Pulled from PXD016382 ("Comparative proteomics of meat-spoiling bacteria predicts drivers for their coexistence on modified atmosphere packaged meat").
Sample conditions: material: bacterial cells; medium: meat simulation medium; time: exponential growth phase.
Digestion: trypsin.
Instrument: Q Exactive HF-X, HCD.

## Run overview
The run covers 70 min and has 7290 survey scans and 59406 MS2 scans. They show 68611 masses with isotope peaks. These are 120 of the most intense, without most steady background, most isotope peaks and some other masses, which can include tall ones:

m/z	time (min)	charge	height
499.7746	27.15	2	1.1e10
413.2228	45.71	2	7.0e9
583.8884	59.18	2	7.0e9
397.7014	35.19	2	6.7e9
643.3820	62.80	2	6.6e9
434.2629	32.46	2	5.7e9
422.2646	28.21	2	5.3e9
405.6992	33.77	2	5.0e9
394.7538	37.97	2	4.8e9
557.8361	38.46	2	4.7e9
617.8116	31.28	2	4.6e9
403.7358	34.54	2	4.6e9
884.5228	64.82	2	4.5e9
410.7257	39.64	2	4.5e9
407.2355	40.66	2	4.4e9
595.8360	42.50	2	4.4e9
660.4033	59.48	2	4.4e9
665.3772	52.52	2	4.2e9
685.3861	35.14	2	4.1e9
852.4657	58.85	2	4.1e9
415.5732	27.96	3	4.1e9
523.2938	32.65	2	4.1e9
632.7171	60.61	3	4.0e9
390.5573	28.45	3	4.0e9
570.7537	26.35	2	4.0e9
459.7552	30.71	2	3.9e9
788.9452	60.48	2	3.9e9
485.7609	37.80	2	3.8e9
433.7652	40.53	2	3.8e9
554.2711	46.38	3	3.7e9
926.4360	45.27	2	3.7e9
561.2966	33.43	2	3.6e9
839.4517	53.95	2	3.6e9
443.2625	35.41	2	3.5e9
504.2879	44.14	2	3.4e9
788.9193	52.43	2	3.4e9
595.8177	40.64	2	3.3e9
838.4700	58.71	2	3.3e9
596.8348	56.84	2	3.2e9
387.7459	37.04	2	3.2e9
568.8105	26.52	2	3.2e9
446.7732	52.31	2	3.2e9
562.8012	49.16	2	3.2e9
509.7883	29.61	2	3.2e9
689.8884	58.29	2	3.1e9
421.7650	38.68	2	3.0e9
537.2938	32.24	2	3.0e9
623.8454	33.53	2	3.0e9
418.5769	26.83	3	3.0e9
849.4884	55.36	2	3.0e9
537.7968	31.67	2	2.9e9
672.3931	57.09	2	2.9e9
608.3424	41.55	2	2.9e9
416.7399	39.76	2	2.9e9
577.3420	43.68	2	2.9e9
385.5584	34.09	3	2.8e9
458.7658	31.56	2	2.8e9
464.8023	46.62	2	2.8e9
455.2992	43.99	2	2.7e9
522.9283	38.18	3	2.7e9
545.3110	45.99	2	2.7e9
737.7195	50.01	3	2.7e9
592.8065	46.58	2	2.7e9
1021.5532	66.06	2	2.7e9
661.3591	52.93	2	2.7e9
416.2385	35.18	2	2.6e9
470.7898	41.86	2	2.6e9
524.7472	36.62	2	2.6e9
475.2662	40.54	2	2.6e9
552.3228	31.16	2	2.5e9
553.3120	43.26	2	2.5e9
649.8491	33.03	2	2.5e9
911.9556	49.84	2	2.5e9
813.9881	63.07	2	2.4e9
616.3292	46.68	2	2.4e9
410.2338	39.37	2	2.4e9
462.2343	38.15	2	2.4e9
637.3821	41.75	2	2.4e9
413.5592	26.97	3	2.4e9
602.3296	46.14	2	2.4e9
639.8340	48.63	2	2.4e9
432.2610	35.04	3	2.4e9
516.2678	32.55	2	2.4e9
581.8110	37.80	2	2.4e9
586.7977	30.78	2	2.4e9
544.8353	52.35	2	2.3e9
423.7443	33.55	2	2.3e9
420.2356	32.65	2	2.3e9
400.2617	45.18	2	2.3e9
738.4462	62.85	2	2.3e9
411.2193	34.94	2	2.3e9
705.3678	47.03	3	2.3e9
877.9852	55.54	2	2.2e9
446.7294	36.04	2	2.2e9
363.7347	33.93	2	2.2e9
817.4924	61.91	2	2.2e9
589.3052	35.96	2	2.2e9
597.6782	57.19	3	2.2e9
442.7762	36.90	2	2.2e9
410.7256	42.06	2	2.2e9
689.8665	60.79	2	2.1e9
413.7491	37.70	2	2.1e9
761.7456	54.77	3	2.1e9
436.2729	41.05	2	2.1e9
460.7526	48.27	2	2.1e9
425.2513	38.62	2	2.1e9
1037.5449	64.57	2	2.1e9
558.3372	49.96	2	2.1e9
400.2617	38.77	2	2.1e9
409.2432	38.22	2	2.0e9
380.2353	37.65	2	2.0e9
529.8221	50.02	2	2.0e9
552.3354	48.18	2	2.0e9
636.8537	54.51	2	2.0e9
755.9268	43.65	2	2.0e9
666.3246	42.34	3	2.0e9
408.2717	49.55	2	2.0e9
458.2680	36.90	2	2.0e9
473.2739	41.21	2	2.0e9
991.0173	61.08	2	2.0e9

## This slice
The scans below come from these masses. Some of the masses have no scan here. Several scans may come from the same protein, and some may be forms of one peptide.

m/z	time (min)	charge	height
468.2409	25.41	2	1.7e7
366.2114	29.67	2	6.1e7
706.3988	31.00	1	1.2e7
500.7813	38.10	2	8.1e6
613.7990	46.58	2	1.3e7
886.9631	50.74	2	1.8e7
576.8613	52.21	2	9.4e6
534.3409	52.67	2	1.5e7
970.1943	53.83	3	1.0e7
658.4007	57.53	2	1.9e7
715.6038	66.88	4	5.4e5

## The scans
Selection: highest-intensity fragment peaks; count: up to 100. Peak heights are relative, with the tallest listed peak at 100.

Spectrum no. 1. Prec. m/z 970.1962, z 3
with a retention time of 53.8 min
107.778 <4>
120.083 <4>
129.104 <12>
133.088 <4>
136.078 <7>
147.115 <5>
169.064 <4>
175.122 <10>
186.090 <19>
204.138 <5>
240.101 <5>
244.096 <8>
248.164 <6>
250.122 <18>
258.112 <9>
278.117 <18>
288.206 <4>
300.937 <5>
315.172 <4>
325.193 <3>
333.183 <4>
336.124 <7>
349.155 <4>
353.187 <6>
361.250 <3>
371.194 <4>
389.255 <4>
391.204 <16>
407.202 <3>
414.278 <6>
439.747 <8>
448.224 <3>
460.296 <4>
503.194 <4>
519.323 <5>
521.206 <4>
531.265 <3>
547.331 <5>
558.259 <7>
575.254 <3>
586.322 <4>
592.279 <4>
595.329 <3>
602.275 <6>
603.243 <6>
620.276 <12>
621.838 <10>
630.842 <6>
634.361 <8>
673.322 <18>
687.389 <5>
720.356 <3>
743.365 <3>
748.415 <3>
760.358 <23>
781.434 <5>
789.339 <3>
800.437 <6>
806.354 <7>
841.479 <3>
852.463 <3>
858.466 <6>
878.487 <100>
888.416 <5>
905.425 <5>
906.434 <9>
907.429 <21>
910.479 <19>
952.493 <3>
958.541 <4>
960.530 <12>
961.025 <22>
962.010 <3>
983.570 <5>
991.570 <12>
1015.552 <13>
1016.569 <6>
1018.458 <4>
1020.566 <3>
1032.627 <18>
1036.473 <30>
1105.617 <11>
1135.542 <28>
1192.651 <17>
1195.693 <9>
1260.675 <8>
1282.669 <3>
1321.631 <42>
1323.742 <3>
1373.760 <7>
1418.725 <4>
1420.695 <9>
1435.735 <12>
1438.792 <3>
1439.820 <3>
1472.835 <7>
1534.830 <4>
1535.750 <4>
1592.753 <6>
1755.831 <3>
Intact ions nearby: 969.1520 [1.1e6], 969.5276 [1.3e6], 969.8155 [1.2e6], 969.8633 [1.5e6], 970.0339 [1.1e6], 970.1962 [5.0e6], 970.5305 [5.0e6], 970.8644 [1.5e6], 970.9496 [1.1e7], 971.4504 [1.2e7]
Annotation: y8+ 878.487, b2+ 278.117, a2+ 250.122, y11+ 1192.651, b3+ 391.204, y13+ 1435.735, y9+ 991.570, y10+ 1105.617, y1+ 175.122, b13-H2O++ 621.838, b13+ 1260.675, y6+ 634.361, y8++ 439.747, b14+ 1373.760, imm Y 136.078, b15+ 1472.835, b17++ 858.466, b13++ 630.842, y7+ 781.434, y5+ 547.331, b14++ 687.389, b9+ 958.541, imm F 120.083, b12-H2O++ 586.322, y3+ 389.255, y4+ 460.296, SNL internal 315.172, y13-NH3+ 1418.725, y2+ 288.206, b7+ 748.415, b5-H2O+ 531.265, NLP internal 325.193, b4+ 448.224, b12++ 595.329
Proposed sequence: NYIGTAKPIGSSALVNESNLPFSSATIR selected as M+1, high, 99%
Protein: Heat-inducible transcription repressor HrcA (hrcA, A0A1D2JWR9)

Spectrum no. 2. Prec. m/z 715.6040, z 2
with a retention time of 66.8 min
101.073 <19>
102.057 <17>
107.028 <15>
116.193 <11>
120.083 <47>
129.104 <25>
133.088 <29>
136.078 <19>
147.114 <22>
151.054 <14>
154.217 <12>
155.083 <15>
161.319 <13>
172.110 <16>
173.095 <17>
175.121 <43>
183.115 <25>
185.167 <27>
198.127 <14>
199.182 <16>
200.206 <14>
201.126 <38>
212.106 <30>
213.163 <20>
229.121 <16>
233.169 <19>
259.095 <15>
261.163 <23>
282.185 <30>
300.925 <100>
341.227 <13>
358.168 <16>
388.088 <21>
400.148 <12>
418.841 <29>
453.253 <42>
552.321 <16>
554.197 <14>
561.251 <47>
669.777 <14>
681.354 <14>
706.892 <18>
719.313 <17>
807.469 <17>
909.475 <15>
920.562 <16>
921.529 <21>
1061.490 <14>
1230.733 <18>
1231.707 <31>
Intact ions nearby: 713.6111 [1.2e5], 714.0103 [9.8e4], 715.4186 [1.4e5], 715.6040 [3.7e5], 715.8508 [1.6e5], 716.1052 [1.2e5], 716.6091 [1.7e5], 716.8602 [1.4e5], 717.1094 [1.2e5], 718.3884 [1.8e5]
Annotation: -
Proposed sequence: unassigned

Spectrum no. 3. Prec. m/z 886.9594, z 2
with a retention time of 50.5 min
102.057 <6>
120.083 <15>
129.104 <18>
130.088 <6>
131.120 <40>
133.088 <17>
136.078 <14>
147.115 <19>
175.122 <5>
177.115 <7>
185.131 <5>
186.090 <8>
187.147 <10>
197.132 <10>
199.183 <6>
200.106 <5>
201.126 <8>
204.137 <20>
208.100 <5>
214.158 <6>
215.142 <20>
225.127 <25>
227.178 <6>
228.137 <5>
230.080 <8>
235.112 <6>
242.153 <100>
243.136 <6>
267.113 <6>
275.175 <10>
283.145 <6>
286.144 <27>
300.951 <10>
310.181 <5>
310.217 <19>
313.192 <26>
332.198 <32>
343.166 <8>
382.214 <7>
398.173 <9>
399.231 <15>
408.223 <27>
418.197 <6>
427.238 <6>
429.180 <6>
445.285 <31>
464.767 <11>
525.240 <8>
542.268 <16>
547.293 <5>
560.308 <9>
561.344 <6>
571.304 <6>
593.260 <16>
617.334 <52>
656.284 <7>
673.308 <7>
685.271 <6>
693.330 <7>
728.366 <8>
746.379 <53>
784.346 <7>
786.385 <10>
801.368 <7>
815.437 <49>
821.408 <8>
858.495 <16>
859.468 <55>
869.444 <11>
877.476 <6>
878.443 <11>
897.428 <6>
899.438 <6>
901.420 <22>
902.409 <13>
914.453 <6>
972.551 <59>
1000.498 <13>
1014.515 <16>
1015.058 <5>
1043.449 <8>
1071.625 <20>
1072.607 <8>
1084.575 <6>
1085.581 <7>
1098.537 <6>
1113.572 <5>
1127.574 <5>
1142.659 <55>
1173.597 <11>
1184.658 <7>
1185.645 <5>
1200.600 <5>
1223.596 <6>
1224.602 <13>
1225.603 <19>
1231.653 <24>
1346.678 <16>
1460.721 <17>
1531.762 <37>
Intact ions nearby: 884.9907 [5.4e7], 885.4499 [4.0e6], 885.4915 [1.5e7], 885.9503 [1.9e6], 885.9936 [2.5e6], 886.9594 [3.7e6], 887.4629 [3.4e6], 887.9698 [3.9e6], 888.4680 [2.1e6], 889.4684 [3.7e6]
Annotation: b2+ 242.153, y10+ 972.551, y9+ 859.468, y8+ 746.379, y7+ 617.334, y15+ 1531.762, y4+ 332.198, y5+ 445.285, GDL internal 286.144, b3+ 313.192, b2-NH3+ 225.127, y12+ 1231.653, LE-CO internal 215.142, y2+ 204.137, y11+ 1071.625, y1+ 147.115, y1-H2O+ 129.104, y14+ 1460.721, y13+ 1346.678, b5+ 542.268, p-NH3++ 878.443, y3+ 275.175, y6+ 560.308, AN internal 186.090, ND internal 230.080, y8-H2O+ 728.366, b5-NH3+ 525.240, GDLG internal 343.166, y16-H2O++ 821.408, b7+ 801.368, b7-NH3+ 784.346, QAND internal 429.180, imm E 102.057, y1-NH3+ 130.088, b6-NH3+ 685.271, LE internal 243.136, a2+ 214.158, b8-NH3+ 897.428, b8+ 914.453, LL-CO internal 199.183, b4+ 427.238, LL internal 227.178, QA internal 200.106
Proposed sequence: LQANDC[+57.0215]VLLEGDLGAGK, high, 99%
Protein: tRNA threonylcarbamoyladenosine biosynthesis protein TsaE (tsaE, A0A1D2K4Q0)

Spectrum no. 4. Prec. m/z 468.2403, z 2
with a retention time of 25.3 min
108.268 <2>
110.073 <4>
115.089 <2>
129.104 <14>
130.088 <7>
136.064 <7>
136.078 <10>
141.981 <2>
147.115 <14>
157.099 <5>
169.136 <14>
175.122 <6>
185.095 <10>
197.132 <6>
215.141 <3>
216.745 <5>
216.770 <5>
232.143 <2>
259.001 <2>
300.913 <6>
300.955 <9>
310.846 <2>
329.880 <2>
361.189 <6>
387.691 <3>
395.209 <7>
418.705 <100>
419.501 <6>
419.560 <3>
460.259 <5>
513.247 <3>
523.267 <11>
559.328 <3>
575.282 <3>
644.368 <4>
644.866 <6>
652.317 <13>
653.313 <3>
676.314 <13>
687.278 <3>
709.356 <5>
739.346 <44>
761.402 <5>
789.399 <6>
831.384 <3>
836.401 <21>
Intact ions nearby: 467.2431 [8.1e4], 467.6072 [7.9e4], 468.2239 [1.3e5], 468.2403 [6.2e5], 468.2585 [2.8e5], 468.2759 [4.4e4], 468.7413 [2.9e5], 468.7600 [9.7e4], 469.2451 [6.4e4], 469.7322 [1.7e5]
Annotation: y7++ 418.705, y6+ 739.346, y7+ 836.401, a2+ 169.136, y5+ 652.317, y4+ 523.267, imm Y 136.078, PS internal 185.095, y3+ 395.209, y1+ 175.122, b2+ 197.132, PS-CO internal 157.099
Proposed sequence: VPSEQGYR, high, 99%
Protein: Heat-inducible transcription repressor HrcA (hrcA, A0A1D2JWR9)

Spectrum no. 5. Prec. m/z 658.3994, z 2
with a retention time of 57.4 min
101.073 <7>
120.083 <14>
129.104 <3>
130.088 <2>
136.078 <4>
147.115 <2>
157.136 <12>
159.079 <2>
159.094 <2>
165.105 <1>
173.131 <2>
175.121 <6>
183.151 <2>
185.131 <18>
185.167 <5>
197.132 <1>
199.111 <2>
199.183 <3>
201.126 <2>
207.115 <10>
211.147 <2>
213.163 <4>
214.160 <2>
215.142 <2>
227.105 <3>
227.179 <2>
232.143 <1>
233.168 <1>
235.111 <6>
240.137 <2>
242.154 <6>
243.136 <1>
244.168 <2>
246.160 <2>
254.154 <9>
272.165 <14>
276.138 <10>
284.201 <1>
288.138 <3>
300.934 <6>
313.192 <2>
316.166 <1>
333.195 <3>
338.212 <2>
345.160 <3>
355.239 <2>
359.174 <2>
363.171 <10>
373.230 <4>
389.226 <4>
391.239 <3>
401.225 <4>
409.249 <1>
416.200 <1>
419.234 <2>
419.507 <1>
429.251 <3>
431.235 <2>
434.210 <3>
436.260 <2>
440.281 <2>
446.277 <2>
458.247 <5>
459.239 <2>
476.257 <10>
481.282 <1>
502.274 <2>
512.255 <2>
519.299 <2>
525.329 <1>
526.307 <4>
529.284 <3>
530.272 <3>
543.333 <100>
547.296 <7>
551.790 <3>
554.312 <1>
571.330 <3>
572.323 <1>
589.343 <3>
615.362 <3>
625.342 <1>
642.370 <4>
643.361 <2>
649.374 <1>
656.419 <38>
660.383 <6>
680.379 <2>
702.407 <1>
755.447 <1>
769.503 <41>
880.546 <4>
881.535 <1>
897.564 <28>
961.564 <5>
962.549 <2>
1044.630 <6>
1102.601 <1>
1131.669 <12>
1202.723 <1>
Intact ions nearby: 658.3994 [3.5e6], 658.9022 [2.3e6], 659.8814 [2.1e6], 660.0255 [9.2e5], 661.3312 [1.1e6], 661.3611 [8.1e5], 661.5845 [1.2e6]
Annotation: y5+ 543.333, y7+ 769.503, y6+ 656.419, y8+ 897.564, b2+ 185.131, b3+ 272.165, imm F 120.083, a2+ 157.136, y10+ 1131.669, SFQ internal 363.171, SF-CO internal 207.115, SFQL internal 476.257, FQ internal 276.138, b3-H2O+ 254.154, b5+ 547.296, imm Q 101.073, QL internal 242.154, y9+ 1044.630, SF internal 235.111, b6+ 660.383, y1+ 175.121, FQL internal 389.226, b4-H2O+ 401.225, y8-NH3+ 880.546, y5-NH3+ 526.307, b6-H2O+ 642.370, a4+ 391.239, y3+ 333.195, SFQ-H2O internal 345.160, ASFQ internal 434.210, LI-CO internal 199.183, b5-H2O+ 529.284, y4-NH3+ 429.251, b5-NH3+ 530.272, LI internal 227.179, y4+ 446.277, y8-H2O++ 440.281, QLI internal 355.239, IS internal 201.126, IP-CO internal 183.151, QL-CO internal 214.160, a5+ 519.299, b4+ 419.234, AS internal 159.079, a3+ 244.168, IS-CO internal 173.131, IP internal 211.147, y2+ 246.160, y3-NH3+ 316.166
Proposed sequence: LASFQLIPISAR, high, 99%
Protein: Heat-inducible transcription repressor HrcA (hrcA, A0A1D2JWR9)

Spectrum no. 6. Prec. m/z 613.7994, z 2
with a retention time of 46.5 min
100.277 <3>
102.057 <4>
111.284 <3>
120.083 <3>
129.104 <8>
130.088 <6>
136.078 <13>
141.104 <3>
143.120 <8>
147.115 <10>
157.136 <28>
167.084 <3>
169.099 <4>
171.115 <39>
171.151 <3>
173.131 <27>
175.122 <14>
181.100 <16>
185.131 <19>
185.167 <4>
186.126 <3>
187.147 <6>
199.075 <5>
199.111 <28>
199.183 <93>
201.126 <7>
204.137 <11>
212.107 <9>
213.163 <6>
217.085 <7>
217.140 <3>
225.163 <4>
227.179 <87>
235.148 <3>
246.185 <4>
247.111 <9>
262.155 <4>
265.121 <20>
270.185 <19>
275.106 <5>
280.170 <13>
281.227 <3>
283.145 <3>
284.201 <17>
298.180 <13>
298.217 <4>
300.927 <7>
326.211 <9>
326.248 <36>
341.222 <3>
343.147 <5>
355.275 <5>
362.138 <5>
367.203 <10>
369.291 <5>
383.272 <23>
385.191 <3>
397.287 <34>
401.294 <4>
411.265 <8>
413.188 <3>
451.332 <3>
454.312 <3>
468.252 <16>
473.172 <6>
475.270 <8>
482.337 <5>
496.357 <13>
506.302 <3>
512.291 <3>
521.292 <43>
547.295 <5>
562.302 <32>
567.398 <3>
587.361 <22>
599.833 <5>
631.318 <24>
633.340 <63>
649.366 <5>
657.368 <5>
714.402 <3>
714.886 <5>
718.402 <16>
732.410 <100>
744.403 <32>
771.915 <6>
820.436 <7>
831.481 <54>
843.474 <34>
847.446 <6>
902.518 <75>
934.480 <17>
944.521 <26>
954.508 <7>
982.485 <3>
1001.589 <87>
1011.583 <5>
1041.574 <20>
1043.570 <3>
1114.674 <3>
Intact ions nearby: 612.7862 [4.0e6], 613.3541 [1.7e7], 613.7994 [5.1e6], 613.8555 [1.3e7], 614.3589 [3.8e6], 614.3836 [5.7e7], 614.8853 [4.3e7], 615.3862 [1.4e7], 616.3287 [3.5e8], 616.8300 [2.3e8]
Annotation: y5+ 587.361, a2+ 265.121, y8+ 934.480, y6+ 718.402, y1+ 175.122, imm Y 136.078, y7+ 847.446, b3-H2O+ 362.138, b2-H2O+ 275.106, y3+ 401.294, a1+ 102.057
Proposed sequence: EYSEMGELIR, fairly high, 90%
Protein: Heat-inducible transcription repressor HrcA (hrcA, A0A1D2JWR9)
Likely also present: IIVAVVASNVSR, charge 2, m/z 614.38; its peaks: b2+ 227.179, y2+ 262.155, b3+ 326.248, b4+ 397.287, y4+ 475.270, b5+ 496.357, y5+ 562.302, y6+ 633.340, y7+ 732.410, y8+ 831.481, y9+ 902.518, y10+ 1001.589, y11+ 1114.674

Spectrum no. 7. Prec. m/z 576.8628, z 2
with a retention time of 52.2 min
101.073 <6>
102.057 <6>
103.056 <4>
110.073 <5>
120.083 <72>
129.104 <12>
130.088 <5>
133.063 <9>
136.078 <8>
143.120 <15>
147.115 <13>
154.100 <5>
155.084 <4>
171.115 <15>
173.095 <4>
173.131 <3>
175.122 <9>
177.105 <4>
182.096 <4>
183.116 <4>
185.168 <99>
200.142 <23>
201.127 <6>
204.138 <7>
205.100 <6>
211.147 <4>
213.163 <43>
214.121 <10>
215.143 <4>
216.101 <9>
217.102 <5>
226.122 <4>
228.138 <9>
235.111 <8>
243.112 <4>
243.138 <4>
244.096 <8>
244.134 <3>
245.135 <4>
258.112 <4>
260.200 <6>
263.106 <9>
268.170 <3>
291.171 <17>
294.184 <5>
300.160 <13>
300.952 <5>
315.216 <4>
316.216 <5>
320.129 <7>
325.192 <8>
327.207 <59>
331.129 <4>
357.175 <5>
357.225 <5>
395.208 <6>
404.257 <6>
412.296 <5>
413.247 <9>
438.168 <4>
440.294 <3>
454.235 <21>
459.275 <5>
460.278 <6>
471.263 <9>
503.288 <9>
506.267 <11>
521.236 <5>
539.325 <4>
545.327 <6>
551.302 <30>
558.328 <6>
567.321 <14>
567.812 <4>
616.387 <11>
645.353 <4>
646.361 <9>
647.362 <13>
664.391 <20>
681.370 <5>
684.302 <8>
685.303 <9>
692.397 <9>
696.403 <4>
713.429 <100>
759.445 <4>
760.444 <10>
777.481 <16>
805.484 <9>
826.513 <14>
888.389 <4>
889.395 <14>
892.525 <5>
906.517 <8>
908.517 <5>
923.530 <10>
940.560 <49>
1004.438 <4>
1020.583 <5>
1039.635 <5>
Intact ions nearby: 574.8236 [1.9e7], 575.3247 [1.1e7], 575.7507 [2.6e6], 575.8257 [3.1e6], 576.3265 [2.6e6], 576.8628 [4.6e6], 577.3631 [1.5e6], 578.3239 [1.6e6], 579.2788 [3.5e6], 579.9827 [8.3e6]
Annotation: y6+ 713.429, a2+ 185.168, b3+ 327.207, y8+ 940.560, b2+ 213.163, PLNE internal 454.235, PLNEI internal 567.321, y7+ 826.513, y1+ 147.115, y1-H2O+ 129.104, y8-NH3+ 923.530, y4+ 503.288, NLP internal 325.192, y2+ 260.200, imm E 102.057, a4+ 412.296, y1-NH3+ 130.088, y9+ 1039.635, y6-NH3+ 696.403, b4+ 440.294
Proposed sequence: LVNLPLNEIK, high, 99%
Protein: Heat-inducible transcription repressor HrcA (hrcA, A0A1D2JWR9)

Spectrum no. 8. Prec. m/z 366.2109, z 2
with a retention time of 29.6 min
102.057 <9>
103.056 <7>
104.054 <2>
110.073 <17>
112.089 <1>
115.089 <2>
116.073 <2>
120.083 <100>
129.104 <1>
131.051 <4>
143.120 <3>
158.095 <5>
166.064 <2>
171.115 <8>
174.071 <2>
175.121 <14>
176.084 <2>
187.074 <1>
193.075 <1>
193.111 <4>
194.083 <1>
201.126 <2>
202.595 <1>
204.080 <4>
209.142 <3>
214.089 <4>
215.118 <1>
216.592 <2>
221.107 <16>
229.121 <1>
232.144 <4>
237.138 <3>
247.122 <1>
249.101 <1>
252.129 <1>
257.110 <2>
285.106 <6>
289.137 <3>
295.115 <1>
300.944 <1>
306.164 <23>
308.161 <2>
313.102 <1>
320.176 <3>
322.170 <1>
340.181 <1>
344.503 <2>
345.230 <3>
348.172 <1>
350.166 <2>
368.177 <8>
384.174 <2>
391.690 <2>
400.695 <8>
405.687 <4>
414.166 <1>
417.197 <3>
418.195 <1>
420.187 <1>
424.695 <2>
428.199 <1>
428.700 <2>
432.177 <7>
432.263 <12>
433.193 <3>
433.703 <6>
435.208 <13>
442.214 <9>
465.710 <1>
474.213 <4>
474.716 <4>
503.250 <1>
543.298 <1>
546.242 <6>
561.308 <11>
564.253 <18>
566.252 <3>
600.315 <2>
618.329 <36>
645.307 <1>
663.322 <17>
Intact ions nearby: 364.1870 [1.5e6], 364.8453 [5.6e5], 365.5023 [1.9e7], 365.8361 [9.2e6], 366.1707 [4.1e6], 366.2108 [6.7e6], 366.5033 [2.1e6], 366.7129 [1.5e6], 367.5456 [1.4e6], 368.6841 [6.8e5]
Annotation: y6+ 618.329, y1+ 175.121, y4+ 432.263, y5+ 561.308, imm E 102.057, b2+ 171.115, y1-NH3+ 158.095, y2+ 232.144, a2+ 143.120, y3+ 345.230, y6-H2O+ 600.315, y5-H2O+ 543.298, imm R-NH3 112.089, y2-NH3+ 215.118
Proposed sequence: LGESIGR, high, 99%
Protein: tRNA threonylcarbamoyladenosine biosynthesis protein TsaE (tsaE, A0A1D2K4Q0)
Likely also present: FM[+15.9949]HVEEMR, charge 3, m/z 365.50; its peaks: b2+ 295.115, y2+ 306.164, b3+ 432.177, y3+ 435.208, y4+ 564.253, y5+ 663.322

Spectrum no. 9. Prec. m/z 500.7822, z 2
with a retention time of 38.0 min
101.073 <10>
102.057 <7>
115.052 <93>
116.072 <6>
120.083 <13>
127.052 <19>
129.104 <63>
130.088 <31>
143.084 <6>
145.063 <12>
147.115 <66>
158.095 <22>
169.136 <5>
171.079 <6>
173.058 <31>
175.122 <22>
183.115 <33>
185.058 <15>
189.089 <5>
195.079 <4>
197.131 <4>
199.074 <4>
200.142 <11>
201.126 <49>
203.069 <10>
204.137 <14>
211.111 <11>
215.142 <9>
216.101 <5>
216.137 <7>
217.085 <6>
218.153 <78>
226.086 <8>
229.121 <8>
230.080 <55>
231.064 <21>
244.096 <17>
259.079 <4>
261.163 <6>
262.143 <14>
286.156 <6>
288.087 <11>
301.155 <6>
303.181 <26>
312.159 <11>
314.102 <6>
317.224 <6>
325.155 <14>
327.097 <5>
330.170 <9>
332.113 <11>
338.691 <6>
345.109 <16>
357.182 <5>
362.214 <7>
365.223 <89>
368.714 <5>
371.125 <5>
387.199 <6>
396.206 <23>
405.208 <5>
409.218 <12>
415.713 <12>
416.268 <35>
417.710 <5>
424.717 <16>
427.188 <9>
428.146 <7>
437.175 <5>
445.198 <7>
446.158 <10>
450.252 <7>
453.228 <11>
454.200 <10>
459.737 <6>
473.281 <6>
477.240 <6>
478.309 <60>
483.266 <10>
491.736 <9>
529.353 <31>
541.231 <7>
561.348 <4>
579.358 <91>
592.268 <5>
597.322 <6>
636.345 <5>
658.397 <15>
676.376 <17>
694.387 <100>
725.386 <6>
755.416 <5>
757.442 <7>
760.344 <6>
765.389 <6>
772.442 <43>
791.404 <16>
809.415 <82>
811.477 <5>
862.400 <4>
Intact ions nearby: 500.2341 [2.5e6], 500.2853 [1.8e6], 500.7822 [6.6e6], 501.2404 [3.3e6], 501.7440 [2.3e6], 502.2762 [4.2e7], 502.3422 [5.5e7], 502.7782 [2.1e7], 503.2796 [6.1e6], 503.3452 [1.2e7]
Annotation: b7-NH3+ 809.415, a2+ 201.126, y6+ 772.442, y3+ 416.268, y4+ 529.353, y2+ 303.181, y1-NH3+ 158.095, y1+ 175.122, y5+ 658.397, b3-H2O+ 325.155, b2-H2O+ 211.111, b4-H2O+ 454.200, imm Q 101.073, b2+ 229.121, a1+ 102.057, y2-NH3+ 286.156, y6-NH3+ 755.416, NEL internal 357.182
Proposed sequence: EVNELLQR, high, 99%
Protein: Heat-inducible transcription repressor HrcA (hrcA, A0A1D2JWR9)

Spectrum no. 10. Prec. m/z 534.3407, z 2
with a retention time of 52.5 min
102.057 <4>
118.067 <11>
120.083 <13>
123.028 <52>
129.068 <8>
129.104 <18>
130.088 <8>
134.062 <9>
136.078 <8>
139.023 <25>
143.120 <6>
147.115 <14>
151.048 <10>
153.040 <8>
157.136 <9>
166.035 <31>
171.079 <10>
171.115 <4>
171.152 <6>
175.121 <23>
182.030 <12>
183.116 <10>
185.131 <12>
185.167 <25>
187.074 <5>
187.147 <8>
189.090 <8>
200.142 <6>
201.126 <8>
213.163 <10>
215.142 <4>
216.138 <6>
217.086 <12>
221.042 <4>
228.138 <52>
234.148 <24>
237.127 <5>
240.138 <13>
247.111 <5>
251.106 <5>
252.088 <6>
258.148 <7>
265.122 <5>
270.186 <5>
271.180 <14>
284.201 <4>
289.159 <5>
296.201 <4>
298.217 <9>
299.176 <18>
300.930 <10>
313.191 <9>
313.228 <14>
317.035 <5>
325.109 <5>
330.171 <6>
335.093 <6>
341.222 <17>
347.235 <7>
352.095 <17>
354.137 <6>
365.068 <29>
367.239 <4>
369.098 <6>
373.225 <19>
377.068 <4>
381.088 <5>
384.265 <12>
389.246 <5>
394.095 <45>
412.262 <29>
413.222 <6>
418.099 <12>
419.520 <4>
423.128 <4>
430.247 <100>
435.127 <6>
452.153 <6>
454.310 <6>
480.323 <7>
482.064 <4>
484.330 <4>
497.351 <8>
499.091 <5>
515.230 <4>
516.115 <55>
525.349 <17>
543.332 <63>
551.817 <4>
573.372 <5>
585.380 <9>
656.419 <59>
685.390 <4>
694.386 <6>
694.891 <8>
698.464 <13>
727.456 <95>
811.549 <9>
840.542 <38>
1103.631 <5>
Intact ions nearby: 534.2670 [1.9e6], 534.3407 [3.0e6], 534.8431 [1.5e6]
Annotation: y4+ 430.247, y7+ 727.456, y5+ 543.332, y6+ 656.419, b3+ 228.138, y8+ 840.542, b5+ 412.262, y1+ 175.121, y3+ 373.225, b4+ 341.222, b6+ 525.349, a4+ 313.228, a5+ 384.265, IAL internal 298.217, b2+ 129.068, a6+ 497.351, y4-NH3+ 413.222, a3+ 200.142, GVI internal 270.186, VIA internal 284.201
Proposed sequence: AGVIALLGPTR, high, 99%
Protein: Heat-inducible transcription repressor HrcA (hrcA, A0A1D2JWR9)

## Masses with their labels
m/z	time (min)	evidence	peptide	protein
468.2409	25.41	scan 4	VPSEQGYR	hrcA
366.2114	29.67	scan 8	LGESIGR	tsaE
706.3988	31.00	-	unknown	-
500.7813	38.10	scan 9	EVNELLQR	hrcA
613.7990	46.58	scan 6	EYSEMGELIR	hrcA
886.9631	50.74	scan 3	LQANDC[+57.0215]VLLEGDLGAGK	tsaE
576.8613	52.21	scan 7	LVNLPLNEIK	hrcA
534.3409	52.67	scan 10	AGVIALLGPTR	hrcA
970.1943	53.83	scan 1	NYIGTAKPIGSSALVNESNLPFSSATIR selected as M+1	hrcA
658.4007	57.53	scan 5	LASFQLIPISAR	hrcA
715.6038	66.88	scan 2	unknown	-

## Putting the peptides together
- Scans 1, 4, 5, 6, 7, 9 and 10: 7 peptides of Heat-inducible transcription repressor HrcA (hrcA, A0A1D2JWR9). These scans cover residues 16-43, 65-72, 99-108, 134-145, 185-194, 200-207 and 305-315 of its 348 residues.
- Scans 3 and 8: 2 peptides of tRNA threonylcarbamoyladenosine biosynthesis protein TsaE (tsaE, A0A1D2K4Q0). These scans cover residues 15-21 and 23-39 of its 151 residues.